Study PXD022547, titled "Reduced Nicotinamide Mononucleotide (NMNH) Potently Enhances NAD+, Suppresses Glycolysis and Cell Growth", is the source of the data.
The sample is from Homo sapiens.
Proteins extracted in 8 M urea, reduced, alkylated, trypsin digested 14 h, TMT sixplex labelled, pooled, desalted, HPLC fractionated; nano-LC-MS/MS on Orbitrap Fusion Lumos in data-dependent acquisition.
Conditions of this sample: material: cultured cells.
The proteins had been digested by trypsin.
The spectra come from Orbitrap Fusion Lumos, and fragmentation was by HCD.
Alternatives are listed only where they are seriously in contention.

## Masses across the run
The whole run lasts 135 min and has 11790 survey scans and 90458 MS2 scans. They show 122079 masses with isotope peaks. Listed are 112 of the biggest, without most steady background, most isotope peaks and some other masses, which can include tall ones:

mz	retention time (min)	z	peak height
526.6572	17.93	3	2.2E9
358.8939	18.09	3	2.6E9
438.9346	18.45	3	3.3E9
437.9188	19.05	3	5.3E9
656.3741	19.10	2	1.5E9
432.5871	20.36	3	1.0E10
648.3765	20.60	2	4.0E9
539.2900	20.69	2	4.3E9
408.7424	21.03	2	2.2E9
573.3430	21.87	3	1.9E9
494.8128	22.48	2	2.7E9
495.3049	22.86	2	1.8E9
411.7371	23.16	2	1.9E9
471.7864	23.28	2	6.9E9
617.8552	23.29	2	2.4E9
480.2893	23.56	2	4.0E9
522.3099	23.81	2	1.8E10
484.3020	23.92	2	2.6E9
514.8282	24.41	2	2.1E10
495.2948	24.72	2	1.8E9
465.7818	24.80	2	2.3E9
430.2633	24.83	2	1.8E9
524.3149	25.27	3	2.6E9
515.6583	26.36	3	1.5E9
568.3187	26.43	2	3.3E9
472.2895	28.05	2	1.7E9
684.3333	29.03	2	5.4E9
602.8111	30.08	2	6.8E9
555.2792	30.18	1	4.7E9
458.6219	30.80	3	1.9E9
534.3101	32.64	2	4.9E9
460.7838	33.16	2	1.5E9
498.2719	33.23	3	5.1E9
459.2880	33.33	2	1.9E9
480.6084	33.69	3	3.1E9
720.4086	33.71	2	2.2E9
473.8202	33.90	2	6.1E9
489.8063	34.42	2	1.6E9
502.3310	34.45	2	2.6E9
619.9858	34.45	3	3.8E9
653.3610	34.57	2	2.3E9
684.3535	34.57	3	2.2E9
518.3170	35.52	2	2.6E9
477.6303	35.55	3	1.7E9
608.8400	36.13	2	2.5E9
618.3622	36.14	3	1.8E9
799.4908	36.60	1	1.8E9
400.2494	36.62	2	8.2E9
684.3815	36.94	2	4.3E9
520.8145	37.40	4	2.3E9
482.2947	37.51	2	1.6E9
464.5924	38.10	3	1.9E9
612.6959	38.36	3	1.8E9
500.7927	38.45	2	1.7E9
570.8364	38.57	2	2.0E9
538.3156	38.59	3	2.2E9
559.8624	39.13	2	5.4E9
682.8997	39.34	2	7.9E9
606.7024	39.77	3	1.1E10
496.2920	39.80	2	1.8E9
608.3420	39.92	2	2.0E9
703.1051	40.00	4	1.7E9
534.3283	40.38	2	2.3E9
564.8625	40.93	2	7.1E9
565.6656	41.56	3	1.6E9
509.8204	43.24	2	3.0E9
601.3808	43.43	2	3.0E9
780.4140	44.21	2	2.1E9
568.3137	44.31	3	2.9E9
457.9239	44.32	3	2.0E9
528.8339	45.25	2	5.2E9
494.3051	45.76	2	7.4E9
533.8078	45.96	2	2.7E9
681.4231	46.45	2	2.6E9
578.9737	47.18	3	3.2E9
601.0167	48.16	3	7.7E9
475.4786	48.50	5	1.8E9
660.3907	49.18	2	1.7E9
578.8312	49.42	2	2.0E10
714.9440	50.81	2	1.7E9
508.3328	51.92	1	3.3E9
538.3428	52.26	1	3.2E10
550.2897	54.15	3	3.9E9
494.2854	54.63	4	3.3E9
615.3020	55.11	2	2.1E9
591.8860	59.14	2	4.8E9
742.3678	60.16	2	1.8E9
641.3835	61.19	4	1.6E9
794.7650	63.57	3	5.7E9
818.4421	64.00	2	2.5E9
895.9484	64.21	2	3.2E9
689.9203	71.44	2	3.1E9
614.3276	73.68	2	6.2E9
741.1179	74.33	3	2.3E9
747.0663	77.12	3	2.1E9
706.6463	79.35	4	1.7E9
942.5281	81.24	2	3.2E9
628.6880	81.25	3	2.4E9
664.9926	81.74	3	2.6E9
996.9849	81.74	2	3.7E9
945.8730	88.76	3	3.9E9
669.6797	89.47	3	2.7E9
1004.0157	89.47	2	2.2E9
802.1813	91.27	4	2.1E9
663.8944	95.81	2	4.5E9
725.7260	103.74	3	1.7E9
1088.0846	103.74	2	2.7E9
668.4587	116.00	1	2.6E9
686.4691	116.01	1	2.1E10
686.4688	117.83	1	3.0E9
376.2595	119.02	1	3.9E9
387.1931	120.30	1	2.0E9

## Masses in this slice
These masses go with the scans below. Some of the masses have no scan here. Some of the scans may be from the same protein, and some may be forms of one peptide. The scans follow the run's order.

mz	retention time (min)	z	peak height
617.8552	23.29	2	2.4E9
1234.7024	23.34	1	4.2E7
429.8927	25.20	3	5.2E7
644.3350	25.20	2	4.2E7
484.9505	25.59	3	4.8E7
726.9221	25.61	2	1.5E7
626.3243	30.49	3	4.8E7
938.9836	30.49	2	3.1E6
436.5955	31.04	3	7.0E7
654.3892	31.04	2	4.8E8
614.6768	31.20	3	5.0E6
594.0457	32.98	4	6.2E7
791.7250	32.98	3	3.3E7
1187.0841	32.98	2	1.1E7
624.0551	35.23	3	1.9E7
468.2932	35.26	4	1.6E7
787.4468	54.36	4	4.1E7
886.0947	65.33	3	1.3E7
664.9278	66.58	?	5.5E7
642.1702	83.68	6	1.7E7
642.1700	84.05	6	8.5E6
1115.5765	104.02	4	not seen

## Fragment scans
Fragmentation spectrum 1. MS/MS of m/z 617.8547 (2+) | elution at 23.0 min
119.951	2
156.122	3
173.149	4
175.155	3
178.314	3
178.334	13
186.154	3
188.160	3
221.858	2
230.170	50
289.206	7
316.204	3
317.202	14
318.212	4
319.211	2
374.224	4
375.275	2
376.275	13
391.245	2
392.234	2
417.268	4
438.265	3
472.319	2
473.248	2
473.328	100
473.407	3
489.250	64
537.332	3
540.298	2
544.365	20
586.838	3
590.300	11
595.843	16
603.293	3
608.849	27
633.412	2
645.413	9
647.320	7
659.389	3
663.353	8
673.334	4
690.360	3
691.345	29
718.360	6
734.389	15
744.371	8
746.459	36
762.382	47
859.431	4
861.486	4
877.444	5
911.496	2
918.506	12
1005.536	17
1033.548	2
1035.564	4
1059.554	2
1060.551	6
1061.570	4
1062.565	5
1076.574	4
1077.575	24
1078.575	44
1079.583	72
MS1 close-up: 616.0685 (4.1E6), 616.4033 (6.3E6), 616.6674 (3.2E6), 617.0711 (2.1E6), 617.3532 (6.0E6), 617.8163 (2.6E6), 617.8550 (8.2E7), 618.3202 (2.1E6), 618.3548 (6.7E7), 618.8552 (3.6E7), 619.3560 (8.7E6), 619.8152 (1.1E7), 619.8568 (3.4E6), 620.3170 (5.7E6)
Peptide: [TMT6plex]-SGDTTAPK[TMT6plex] 99%
From: NADH dehydrogenase [ubiquinone] flavoprotein 1, mitochondrial (NDUFV1, P49821)
Assigned peaks: 473.328 -> y2+, 489.250 -> b3+, 230.170 -> tag ion, 762.382 -> b6+, 746.459 -> y5+, 691.345 -> b5+, 608.849 -> precursor-H2O++, 544.365 -> y3+, 734.389 -> a6+, 317.202 -> b1+, 376.275 -> y1+, 918.506 -> y7+, 590.300 -> b4+, 645.413 -> y4+, 663.353 -> a5+, 744.371 -> b6-H2O+, 289.206 -> a1+, 673.334 -> b5-H2O+, 861.486 -> y6+, 374.224 -> b2+, 859.431 -> b7+

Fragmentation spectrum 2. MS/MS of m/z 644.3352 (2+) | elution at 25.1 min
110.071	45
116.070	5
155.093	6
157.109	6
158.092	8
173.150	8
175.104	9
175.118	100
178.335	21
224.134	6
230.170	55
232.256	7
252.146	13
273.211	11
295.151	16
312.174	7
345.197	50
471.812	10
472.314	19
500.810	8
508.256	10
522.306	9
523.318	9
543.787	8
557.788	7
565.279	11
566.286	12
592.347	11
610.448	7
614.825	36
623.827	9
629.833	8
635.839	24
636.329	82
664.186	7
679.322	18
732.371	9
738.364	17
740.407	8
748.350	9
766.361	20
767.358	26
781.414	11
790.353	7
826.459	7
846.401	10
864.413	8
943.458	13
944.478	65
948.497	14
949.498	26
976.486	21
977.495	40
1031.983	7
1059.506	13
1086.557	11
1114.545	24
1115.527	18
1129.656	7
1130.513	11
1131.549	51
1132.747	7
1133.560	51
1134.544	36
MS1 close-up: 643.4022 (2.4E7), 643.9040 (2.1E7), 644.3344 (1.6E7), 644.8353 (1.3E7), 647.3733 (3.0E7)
Peptide: [TMT6plex]-DYGNSPLHR 99%
From: Polypyrimidine tract-binding protein 1 (PTBP1, P26599)
Assigned peaks: 175.118 -> y1+, 230.170 -> tag ion, 345.197 -> b1+, 110.071 -> H immonium, 976.486 -> b7+, 766.361 -> b5+, 679.322 -> b4+, 295.151 -> y2-NH3+, 948.497 -> a7+, 943.458 -> y8+, 565.279 -> b3+, 508.256 -> b2+, 748.350 -> b5-H2O+, 522.306 -> y4+, 158.092 -> y1-NH3+, 312.174 -> y2+, 157.109 -> y1-H2O+

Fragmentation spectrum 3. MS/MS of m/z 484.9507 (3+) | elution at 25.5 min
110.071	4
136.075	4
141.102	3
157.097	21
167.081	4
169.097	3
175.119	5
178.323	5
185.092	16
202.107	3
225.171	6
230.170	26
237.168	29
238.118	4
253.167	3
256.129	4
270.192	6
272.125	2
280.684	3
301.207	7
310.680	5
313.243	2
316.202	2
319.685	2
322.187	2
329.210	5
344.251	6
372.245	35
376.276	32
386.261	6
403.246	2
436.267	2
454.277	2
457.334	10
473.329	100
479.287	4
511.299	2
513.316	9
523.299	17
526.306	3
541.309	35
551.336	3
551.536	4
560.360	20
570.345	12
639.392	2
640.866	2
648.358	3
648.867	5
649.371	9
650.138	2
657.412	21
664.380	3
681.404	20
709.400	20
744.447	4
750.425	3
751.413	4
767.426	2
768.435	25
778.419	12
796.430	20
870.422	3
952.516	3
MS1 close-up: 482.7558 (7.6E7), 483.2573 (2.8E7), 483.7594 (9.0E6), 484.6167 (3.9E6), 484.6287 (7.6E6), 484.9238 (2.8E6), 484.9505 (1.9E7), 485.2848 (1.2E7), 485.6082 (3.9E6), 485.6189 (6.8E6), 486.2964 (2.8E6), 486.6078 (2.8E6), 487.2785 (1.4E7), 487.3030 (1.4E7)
Peptide: RLPSSPASPSPK[TMT6plex] 99%
From: Band 4.1-like protein 1 (EPB41L1, Q9H4G0)
Assigned peaks: 473.329 -> y2+, 541.309 -> b5+, 376.276 -> y1+, 237.168 -> y2++, 230.170 -> tag ion, 768.435 -> a8+, 157.097 -> int(PS-CO), 657.412 -> y4+, 681.404 -> a7+, 709.400 -> b7+, 560.360 -> y3+, 796.430 -> b8+, 523.299 -> b5-H2O+, 185.092 -> int(PS), 778.419 -> b8-H2O+, 513.316 -> a5+, 270.192 -> b2+, 175.119 -> b3-H2O++, 329.210 -> y4++, 310.680 -> b6-H2O++, 648.867 -> y11++, 256.129 -> int(SPA), 238.118 -> int(SPA-H2O), 744.447 -> y5+, 167.081 -> int(PS-H2O), 280.684 -> y3++, 169.097 -> int(PA), 253.167 -> b2-NH3+, 141.102 -> int(PA-CO), 272.125 -> int(PSS), 454.277 -> b4+, 319.685 -> b6++, 436.267 -> b4-H2O+

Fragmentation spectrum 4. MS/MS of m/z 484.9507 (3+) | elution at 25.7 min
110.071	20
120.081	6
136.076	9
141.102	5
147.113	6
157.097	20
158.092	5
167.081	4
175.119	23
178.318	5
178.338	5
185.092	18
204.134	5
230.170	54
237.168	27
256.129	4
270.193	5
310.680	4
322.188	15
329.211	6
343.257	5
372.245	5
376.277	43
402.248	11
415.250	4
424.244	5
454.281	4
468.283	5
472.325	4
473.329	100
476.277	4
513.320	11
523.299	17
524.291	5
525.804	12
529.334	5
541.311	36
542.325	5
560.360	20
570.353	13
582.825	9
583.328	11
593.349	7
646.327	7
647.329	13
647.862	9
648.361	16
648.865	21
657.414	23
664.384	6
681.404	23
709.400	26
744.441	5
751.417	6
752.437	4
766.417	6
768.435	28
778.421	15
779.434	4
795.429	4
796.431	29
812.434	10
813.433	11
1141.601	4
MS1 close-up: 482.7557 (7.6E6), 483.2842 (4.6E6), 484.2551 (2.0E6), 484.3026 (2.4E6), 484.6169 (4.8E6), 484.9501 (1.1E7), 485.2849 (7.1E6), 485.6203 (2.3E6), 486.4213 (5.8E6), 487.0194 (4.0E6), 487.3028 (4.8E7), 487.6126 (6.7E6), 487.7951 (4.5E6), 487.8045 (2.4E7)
Same precursor as scan 3 and at about the same time. Shared peaks include scan 3's b8+, y1+, y2+, y2++, y3+, y4+, y4++ and y5+.
Peptide: RLPSSPASPSPK[TMT6plex] 99%
From: Band 4.1-like protein 1 (EPB41L1, Q9H4G0)
Assigned peaks: 473.329 -> y2+, 230.170 -> tag ion, 376.277 -> y1+, 541.311 -> b5+, 796.431 -> b8+, 768.435 -> a8+, 237.168 -> y2++, 709.400 -> b7+, 681.404 -> a7+, 175.119 -> b3-H2O++, 657.414 -> y4+, 560.360 -> y3+, 157.097 -> int(PS-CO), 185.092 -> int(PS), 523.299 -> b5-H2O+, 778.421 -> b8-H2O+, 583.328 -> y10-H2O++, 329.211 -> y4++, 270.193 -> b2+, 744.441 -> y5+, 454.281 -> b4+, 256.129 -> int(SPA), 310.680 -> b6-H2O++, 167.081 -> int(PS-H2O)

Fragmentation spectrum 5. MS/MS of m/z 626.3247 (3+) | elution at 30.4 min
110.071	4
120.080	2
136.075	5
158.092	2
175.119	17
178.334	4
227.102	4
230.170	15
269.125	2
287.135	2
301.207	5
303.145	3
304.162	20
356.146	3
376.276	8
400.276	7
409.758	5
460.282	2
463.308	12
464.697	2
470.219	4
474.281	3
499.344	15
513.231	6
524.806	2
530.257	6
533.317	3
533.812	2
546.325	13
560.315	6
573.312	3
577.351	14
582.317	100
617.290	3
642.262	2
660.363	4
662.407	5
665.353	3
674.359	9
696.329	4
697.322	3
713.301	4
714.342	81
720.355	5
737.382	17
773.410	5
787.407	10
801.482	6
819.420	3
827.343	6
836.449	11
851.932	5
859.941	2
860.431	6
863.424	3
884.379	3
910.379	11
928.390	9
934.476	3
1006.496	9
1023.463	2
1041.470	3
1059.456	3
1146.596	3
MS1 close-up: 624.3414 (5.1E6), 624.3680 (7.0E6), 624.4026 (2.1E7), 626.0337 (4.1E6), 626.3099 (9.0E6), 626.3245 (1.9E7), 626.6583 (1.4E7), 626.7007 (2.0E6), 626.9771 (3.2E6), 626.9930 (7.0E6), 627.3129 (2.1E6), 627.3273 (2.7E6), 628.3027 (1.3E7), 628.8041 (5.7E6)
Peptide: [TMT6plex]-AVVYRETDPSPEER 99%
From: Band 4.1-like protein 1 (EPB41L1, Q9H4G0)
Assigned peaks: 582.317 -> b8++, 714.342 -> y6+, 304.162 -> y2+, 175.119 -> y1+, 230.170 -> tag ion, 499.344 -> b3+, 787.407 -> b12++, 674.359 -> b10++, 400.276 -> b2+, 513.231 -> y4-NH3+, 530.257 -> y4+, 801.482 -> b5-NH3+, 662.407 -> b4+, 136.075 -> Y immonium, 301.207 -> b1+, 409.758 -> b5++, 851.932 -> b13++, 696.329 -> y6-H2O+, 227.102 -> int(PE), 573.312 -> b8-H2O++, 617.290 -> y5+, 1059.456 -> y9+, 697.322 -> y6-NH3+, 1146.596 -> b8-NH3+, 665.353 -> b10-H2O++, 356.146 -> int(PEE), 474.281 -> b6++, 287.135 -> y2-NH3+, 158.092 -> y1-NH3+, 524.806 -> b7++

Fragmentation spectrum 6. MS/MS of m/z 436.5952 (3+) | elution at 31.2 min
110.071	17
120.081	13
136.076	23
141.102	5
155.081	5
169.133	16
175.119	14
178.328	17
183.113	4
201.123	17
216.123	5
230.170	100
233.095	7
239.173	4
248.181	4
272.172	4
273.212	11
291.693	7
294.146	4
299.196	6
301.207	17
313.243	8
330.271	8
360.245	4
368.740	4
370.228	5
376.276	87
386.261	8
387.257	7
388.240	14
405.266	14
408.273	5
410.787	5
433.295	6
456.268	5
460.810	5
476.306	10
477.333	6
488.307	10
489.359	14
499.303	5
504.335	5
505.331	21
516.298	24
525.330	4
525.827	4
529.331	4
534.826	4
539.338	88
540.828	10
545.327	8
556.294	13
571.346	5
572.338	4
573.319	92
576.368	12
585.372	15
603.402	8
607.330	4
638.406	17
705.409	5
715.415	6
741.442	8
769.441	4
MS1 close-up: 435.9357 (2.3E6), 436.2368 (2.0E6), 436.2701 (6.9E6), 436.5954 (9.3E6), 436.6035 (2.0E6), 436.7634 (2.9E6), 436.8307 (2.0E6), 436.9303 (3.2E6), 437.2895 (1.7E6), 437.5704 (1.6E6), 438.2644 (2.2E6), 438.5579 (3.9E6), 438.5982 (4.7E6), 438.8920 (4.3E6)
Peptide: [TMT6plex]-ASQGPVYK[TMT6plex] 99%
From: Calcium-regulated heat-stable protein 1 (CARHSP1, Q9Y2V2)
Assigned peaks: 230.170 -> tag ion, 573.319 -> b4+, 539.338 -> y2+, 376.276 -> y1+, 516.298 -> b3+, 136.076 -> Y immonium, 638.406 -> y3+, 301.207 -> b1+, 388.240 -> b2+, 556.294 -> b4-NH3+, 273.212 -> a1+, 488.307 -> a3+, 545.327 -> a4+, 741.442 -> a6+, 155.081 -> int(GP), 370.228 -> b2-H2O+, 769.441 -> b6+, 360.245 -> a2+

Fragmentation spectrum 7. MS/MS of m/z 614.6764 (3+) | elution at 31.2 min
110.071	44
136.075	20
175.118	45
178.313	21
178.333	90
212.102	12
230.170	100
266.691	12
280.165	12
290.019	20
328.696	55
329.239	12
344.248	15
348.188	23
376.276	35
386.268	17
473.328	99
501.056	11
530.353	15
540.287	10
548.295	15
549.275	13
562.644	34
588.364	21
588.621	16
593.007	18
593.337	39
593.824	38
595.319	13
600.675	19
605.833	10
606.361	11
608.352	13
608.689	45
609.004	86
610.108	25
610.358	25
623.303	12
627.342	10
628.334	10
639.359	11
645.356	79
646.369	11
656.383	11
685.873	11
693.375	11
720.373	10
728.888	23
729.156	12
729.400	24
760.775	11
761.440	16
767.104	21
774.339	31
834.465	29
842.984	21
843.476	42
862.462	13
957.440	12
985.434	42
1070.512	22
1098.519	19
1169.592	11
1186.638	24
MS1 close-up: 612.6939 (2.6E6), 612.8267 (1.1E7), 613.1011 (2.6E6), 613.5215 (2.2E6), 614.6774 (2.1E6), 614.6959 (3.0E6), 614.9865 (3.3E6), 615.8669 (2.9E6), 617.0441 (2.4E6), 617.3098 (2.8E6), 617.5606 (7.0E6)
Peptide: [TMT6plex]-RPGPGTLYDVPRER 60%
From: Breast cancer anti-estrogen resistance protein 1 (BCAR1, P56945), if the peptide is right
Assigned peaks: 230.170 -> tag ion, 609.004 -> precursor-NH3+++, 328.696 -> y5++, 175.118 -> y1+, 593.824 -> b9++, 834.465 -> b13++, 1186.638 -> b9+, 728.888 -> y13++, 136.075 -> Y immonium, 386.268 -> b1+, 212.102 -> int(GPG), 639.359 -> y5-NH3+, 656.383 -> y5+, 720.373 -> y13-NH3++, 540.287 -> y4-NH3+

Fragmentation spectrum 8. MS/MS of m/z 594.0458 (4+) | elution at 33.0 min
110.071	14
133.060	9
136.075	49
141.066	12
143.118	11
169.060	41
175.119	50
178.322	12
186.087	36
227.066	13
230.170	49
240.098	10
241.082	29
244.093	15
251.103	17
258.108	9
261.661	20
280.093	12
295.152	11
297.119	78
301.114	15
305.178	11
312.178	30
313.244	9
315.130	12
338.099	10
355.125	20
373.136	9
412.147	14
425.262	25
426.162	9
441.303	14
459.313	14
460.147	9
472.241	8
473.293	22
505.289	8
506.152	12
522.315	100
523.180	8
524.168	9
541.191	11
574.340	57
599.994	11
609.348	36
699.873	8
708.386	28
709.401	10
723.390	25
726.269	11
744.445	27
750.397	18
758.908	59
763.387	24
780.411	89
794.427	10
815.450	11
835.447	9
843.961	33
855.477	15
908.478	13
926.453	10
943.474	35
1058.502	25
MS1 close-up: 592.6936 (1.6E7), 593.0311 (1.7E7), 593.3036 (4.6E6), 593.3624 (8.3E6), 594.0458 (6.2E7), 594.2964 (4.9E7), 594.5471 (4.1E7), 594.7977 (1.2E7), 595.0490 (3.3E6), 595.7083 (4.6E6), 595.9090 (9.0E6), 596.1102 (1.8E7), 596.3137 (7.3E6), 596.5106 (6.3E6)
Compared with scan 2, this peptide measures about 1085.50 Da heavier. The peaks in common include scan 2's y1+, y2+, y4+ and y8+.
Peptide: EGQEDQGLTK[TMT6plex]DYGNSPLHR 99%
From: Polypyrimidine tract-binding protein 1 (PTBP1, P26599)
Assigned peaks: 522.315 -> y4+, 780.411 -> y7+, 297.119 -> b3-H2O+, 758.908 -> y11++, 574.340 -> int(TK[TMT6plex]D), 175.119 -> y1+, 136.075 -> Y immonium, 230.170 -> tag ion, 169.060 -> b2-H2O+, 609.348 -> y5+, 186.087 -> int(GQ), 943.474 -> y8+, 843.961 -> y13++, 312.178 -> y2+, 708.386 -> y10++, 723.390 -> y6+, 1058.502 -> y9+, 425.262 -> y3+, 763.387 -> y7-NH3+, 473.293 -> int(K[TMT6plex]D), 261.661 -> y4++, 355.125 -> int(QED-H2O), 750.397 -> y11-NH3++, 301.114 -> int(DQG), 244.093 -> int(DQ), 441.303 -> int(TK[TMT6plex]-H2O), 459.313 -> int(TK[TMT6plex]), 110.071 -> H immonium, 315.130 -> b3+, 726.269 -> b7-H2O+, 295.152 -> y2-NH3+, 305.178 -> y5++, 815.450 -> y12++, 541.191 -> b5-H2O+, 926.453 -> y8-NH3+, 240.098 -> int(QE-H2O), 258.108 -> int(QE), 426.162 -> b4-H2O+, 835.447 -> y13-NH3++, 373.136 -> int(QED), 699.873 -> y10-NH3++, 472.241 -> y8++, 505.289 -> y4-NH3+

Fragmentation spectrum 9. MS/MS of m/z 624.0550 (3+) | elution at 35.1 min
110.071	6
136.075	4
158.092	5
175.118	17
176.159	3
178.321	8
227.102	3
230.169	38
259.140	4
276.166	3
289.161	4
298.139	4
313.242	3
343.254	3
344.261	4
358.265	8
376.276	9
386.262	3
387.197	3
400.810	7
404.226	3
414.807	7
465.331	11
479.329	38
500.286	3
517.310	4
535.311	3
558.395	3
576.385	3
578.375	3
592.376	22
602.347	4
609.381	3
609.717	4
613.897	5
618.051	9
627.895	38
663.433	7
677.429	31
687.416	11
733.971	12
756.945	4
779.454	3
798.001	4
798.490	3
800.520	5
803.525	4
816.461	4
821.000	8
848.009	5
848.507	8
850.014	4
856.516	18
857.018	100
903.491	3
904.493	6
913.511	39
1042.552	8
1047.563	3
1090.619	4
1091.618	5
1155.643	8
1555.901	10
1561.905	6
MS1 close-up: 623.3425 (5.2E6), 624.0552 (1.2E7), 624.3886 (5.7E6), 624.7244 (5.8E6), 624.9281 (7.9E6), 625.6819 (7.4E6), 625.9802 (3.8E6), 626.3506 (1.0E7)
Peptide: [TMT6plex]-KK[TMT6plex]IEPEAVLQTR 98%
From: Band 4.1-like protein 1 (EPB41L1, Q9H4G0)
Assigned peaks: 913.511 -> y8+, 479.329 -> b4++, 627.895 -> b7++, 230.169 -> tag ion, 677.429 -> b8++, 592.376 -> b6++, 175.118 -> y1+, 733.971 -> b9++, 687.416 -> y6+, 618.051 -> precursor-H2O+++, 358.265 -> b1+, 1042.552 -> y9+, 1155.643 -> y10+, 414.807 -> b3++, 158.092 -> y1-NH3+, 798.001 -> b10++, 298.139 -> int(PEA), 517.310 -> y4+, 259.140 -> y2-NH3+, 756.945 -> y11++, 816.461 -> y7+, 276.166 -> y2+, 404.226 -> y3+, 500.286 -> y4-NH3+, 227.102 -> int(EP), 387.197 -> y3-NH3+

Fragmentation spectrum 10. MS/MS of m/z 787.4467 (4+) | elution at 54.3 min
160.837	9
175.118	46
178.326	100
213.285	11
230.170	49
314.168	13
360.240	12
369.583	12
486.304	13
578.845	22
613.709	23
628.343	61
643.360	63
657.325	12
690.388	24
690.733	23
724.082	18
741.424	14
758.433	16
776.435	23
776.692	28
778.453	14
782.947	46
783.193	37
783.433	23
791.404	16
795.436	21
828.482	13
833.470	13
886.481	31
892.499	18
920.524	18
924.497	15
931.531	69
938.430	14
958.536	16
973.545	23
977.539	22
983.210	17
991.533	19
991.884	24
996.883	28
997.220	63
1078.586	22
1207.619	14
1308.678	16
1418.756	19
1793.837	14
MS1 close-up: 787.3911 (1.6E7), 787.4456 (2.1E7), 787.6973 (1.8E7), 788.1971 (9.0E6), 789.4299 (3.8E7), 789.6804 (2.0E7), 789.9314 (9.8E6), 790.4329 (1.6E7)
Peptide: [TMT6plex]-GTPEK[TMT6plex]ANEPVK[TMT6plex]TETMTVSSLAIR 99%
From: a variant or close relative of Band 4.1-like protein 1 (EPB41L1, Q9H4G0)
Assigned peaks: 931.531 -> y15++, 643.360 -> b8++, 230.170 -> tag ion, 782.947 -> precursor-H2O++++, 175.118 -> y1+, 783.193 -> precursor-NH3++++, 690.388 -> b13+++, 613.709 -> b11+++, 1078.586 -> y10+, 977.539 -> y9+, 578.845 -> b7++, 920.524 -> y21+++, 724.082 -> b14+++, 892.499 -> b19+++, 1308.678 -> y12+, 741.424 -> b10++, 1207.619 -> y11+, 486.304 -> b5++, 828.482 -> y8-H2O+, 833.470 -> y13++, 360.240 -> a2+

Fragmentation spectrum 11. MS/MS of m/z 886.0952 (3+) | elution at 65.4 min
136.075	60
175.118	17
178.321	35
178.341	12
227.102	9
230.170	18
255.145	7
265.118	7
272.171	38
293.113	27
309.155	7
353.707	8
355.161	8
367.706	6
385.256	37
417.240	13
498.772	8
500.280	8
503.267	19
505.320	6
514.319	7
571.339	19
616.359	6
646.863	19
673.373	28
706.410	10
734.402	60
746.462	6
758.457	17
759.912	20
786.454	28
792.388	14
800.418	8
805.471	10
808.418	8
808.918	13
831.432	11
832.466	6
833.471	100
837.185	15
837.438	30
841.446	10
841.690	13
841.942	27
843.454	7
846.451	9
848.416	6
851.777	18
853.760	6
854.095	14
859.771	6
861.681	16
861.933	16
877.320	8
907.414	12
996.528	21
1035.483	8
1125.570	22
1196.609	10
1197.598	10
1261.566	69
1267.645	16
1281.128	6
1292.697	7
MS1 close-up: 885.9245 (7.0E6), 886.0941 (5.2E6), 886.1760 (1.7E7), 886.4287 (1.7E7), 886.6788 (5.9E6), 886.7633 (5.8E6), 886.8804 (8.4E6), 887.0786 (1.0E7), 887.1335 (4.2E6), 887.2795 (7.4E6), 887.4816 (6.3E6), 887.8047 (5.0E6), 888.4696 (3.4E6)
Peptide: [TMT6plex]-VGQGYVYEAAQPEQDEYDIPR 99%
From: Breast cancer anti-estrogen resistance protein 1 (BCAR1, P56945)
Assigned peaks: 833.471 -> b6+, 1261.566 -> y10+, 734.402 -> b5+, 136.075 -> Y immonium, 272.171 -> y2+, 385.256 -> y3+, 293.113 -> int(YE), 1125.570 -> b8+, 996.528 -> b7+, 571.339 -> b4+, 230.170 -> tag ion, 175.118 -> y1+, 1267.645 -> b10+, 792.388 -> y6+, 907.414 -> y7+, 706.410 -> a5+, 805.471 -> a6+, 1196.609 -> b9+, 227.102 -> int(PE), 500.280 -> y4+, 355.161 -> int(QPE), 514.319 -> b3+, 255.145 -> y2-NH3+, 265.118 -> int(YE-CO)

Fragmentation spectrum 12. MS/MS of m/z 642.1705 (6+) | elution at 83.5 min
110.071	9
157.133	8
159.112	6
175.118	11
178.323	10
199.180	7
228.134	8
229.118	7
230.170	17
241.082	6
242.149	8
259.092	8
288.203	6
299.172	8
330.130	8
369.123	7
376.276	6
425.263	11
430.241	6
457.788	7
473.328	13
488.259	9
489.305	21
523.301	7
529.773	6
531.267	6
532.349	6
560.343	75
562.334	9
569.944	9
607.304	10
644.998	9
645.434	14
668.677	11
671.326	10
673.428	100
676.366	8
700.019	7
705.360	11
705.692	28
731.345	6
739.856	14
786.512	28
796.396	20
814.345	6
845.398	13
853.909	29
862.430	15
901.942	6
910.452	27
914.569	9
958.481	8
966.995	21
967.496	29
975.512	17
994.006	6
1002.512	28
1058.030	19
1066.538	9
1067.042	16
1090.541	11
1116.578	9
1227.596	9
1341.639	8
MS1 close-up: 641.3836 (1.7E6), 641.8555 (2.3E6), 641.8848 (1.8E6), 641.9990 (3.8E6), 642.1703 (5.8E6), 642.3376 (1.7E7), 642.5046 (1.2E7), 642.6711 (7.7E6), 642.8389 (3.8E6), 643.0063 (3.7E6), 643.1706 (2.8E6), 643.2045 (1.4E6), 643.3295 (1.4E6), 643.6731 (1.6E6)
Peptide: K[TMT6plex]MALIQMGSVEEAVQALIDLHNHDLGENHHLR 99%
From: Polypyrimidine tract-binding protein 1 (PTBP1, P26599)
Assigned peaks: 673.428 -> b4+, 560.343 -> b3+, 967.496 -> y16++ iso1, 853.909 -> y14++, 1002.512 -> y17++, 786.512 -> b5+, 910.452 -> y15++, 489.305 -> b2+, 966.995 -> y16++, 796.396 -> y13++, 1058.030 -> y18-NH3++, 230.170 -> tag ion, 975.512 -> y8+, 1067.042 -> y18++ iso1, 862.430 -> y7+, 645.434 -> a4+, 739.856 -> y12++, 845.398 -> y7-NH3+, 1090.541 -> y9+, 425.263 -> y3+, 175.118 -> y1+, 668.677 -> y17+++, 671.326 -> y11++, 607.304 -> y15+++, 644.998 -> y16+++, 110.071 -> H immonium, 1227.596 -> y10+, 488.259 -> y8++, 914.569 -> b6+, 1066.538 -> y18++, 228.134 -> int(VQ), 676.366 -> y5+, 1341.639 -> y11+, 259.092 -> int(EE), 330.130 -> int(EEA), 242.149 -> int(IQ), 299.172 -> int(AVQ), 229.118 -> int(VE), 457.788 -> b6++, 288.203 -> y2+, 994.006 -> y17-NH3++, 901.942 -> y15-NH3++, 532.349 -> a3+, 531.267 -> y13+++, 731.345 -> y12-NH3++, 241.082 -> int(EE-H2O)

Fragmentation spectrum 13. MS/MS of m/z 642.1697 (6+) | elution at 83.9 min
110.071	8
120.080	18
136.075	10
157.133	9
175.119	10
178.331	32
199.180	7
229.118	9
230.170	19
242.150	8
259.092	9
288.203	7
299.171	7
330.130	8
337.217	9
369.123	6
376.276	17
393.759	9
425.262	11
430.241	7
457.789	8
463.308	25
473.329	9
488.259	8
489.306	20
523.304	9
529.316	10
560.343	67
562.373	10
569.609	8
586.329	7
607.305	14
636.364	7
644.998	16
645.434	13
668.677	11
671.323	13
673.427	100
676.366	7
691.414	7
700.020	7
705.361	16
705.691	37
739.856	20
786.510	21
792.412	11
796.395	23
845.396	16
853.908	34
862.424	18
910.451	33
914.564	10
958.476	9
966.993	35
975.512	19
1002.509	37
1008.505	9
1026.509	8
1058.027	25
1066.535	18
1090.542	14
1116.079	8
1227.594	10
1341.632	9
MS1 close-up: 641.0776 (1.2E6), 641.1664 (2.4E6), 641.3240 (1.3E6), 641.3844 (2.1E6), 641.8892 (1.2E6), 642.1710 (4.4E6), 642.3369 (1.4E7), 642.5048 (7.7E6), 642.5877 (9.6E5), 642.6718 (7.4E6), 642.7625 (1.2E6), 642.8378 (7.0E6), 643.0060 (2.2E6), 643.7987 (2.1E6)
Same precursor as scan 12 and at about the same time. Recurring here: scan 12's y14++, y15++, y15+++, y16++, y16+++, y17++, y17+++ and y18++.
Peptide: K[TMT6plex]MALIQMGSVEEAVQALIDLHNHDLGENHHLR 99%
From: Polypyrimidine tract-binding protein 1 (PTBP1, P26599)
Assigned peaks: 673.427 -> b4+, 560.343 -> b3+, 1002.509 -> y17++, 966.993 -> y16++, 853.908 -> y14++, 910.451 -> y15++, 1058.027 -> y18-NH3++, 796.395 -> y13++, 786.510 -> b5+, 489.306 -> b2+, 739.856 -> y12++, 230.170 -> tag ion, 975.512 -> y8+, 862.424 -> y7+, 1066.535 -> y18++, 845.396 -> y7-NH3+, 644.998 -> y16+++, 607.305 -> y15+++, 1090.542 -> y9+, 671.323 -> y11++, 645.434 -> a4+, 668.677 -> y17+++, 425.262 -> y3+, 914.564 -> b6+, 175.119 -> y1+, 1227.594 -> y10+, 229.118 -> int(VE), 1341.632 -> y11+, 259.092 -> int(EE), 337.217 -> b4++, 393.759 -> b5++, 523.304 -> b7++, 242.150 -> int(IQ), 457.789 -> b6++, 488.259 -> y8++, 1116.079 -> y19++, 110.071 -> H immonium, 569.609 -> y14+++, 330.130 -> int(EEA), 299.171 -> int(AVQ), 676.366 -> y5+, 288.203 -> y2+, 586.329 -> b9-H2O++

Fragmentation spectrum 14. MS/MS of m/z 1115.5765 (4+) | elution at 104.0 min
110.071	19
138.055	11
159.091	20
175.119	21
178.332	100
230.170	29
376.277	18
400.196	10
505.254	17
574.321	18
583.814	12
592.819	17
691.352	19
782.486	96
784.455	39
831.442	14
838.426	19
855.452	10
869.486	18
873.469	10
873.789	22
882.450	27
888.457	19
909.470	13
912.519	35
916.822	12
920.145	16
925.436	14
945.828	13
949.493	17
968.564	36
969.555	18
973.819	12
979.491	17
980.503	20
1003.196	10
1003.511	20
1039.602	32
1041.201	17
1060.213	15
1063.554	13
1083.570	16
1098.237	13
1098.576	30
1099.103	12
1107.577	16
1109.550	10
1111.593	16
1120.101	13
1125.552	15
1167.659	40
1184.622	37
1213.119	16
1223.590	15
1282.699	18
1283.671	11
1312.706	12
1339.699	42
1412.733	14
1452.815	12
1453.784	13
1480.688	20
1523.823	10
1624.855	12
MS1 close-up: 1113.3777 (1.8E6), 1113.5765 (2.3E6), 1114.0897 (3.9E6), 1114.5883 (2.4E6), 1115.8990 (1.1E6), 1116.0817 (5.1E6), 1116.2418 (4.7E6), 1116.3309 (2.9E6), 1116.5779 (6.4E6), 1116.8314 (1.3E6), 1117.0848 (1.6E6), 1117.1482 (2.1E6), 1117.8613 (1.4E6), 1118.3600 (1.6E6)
Peptide: GDARPAEIDSLWEISK[TMT6plex]QIEGHTIC[Carbamidomethyl]ALGDGAAWPVQGLIR 99%
From: NADH dehydrogenase [ubiquinone] flavoprotein 1, mitochondrial (NDUFV1, P49821)
Assigned peaks: 782.486 -> y7+, 1339.699 -> y13+, 1167.659 -> y11+, 1184.622 -> b19++, 968.564 -> y8+, 1039.602 -> y9+, 1098.576 -> b28+++ iso1, 230.170 -> tag ion, 175.119 -> y1+, 159.091 -> W immonium, 888.457 -> b22+++, 110.071 -> H immonium, 1282.699 -> y12+, 949.493 -> y18++, 979.491 -> b24+++, 1111.593 -> b18-NH3++, 1213.119 -> b20++, 1125.552 -> b11+, 925.436 -> b9+, 1120.101 -> b18++, 1098.237 -> b28+++, 1453.784 -> y25++, 1063.554 -> b17++, 1452.815 -> y14+, 400.196 -> b4+, 1523.823 -> y15+, 1003.196 -> b25+++

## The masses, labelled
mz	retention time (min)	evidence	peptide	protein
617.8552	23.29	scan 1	[TMT6plex]-SGDTTAPK[TMT6plex]	NDUFV1
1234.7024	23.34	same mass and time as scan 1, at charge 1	[TMT6plex]-SGDTTAPK[TMT6plex]	NDUFV1
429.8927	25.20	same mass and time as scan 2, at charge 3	[TMT6plex]-DYGNSPLHR	PTBP1
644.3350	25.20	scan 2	[TMT6plex]-DYGNSPLHR	PTBP1
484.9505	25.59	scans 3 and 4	RLPSSPASPSPK[TMT6plex]	EPB41L1
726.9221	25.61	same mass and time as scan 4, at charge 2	RLPSSPASPSPK[TMT6plex]	EPB41L1
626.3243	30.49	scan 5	[TMT6plex]-AVVYRETDPSPEER	EPB41L1
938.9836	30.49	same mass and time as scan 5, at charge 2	[TMT6plex]-AVVYRETDPSPEER	EPB41L1
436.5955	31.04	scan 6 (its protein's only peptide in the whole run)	[TMT6plex]-ASQGPVYK[TMT6plex]	CARHSP1 (rests on one peptide)
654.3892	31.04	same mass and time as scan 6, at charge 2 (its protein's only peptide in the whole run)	[TMT6plex]-ASQGPVYK[TMT6plex]	CARHSP1 (rests on one peptide)
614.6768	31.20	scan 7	[TMT6plex]-RPGPGTLYDVPRER (uncertain)	BCAR1, if the peptide is right
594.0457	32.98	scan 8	EGQEDQGLTK[TMT6plex]DYGNSPLHR	PTBP1
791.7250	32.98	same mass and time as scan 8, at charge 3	EGQEDQGLTK[TMT6plex]DYGNSPLHR	PTBP1
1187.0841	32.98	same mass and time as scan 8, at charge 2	EGQEDQGLTK[TMT6plex]DYGNSPLHR	PTBP1
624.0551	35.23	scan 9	[TMT6plex]-KK[TMT6plex]IEPEAVLQTR	EPB41L1
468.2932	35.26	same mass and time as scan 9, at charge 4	[TMT6plex]-KK[TMT6plex]IEPEAVLQTR	EPB41L1
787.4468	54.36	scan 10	[TMT6plex]-GTPEK[TMT6plex]ANEPVK[TMT6plex]TETMTVSSLAIR	a variant or close relative of EPB41L1
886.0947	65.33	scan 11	[TMT6plex]-VGQGYVYEAAQPEQDEYDIPR	BCAR1
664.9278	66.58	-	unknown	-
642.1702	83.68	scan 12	K[TMT6plex]MALIQMGSVEEAVQALIDLHNHDLGENHHLR	PTBP1
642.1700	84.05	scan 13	K[TMT6plex]MALIQMGSVEEAVQALIDLHNHDLGENHHLR	PTBP1
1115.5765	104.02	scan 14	GDARPAEIDSLWEISK[TMT6plex]QIEGHTIC[Carbamidomethyl]ALGDGAAWPVQGLIR	NDUFV1

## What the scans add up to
- Scans 1 and 14: 2 peptides of NADH dehydrogenase [ubiquinone] flavoprotein 1, mitochondrial (NDUFV1, P49821). These scans cover residues 21-28 and 402-440 of its 464 residues.
- Scans 2, 8, 12 and 13: 3 peptides of Polypyrimidine tract-binding protein 1 (PTBP1, P26599). These scans cover residues 445-463 and 518-549 of its 557 residues.
- Scans 3, 4, 5, 9 and 10: 4 peptides of Band 4.1-like protein 1 (EPB41L1, Q9H4G0) or of its close relatives.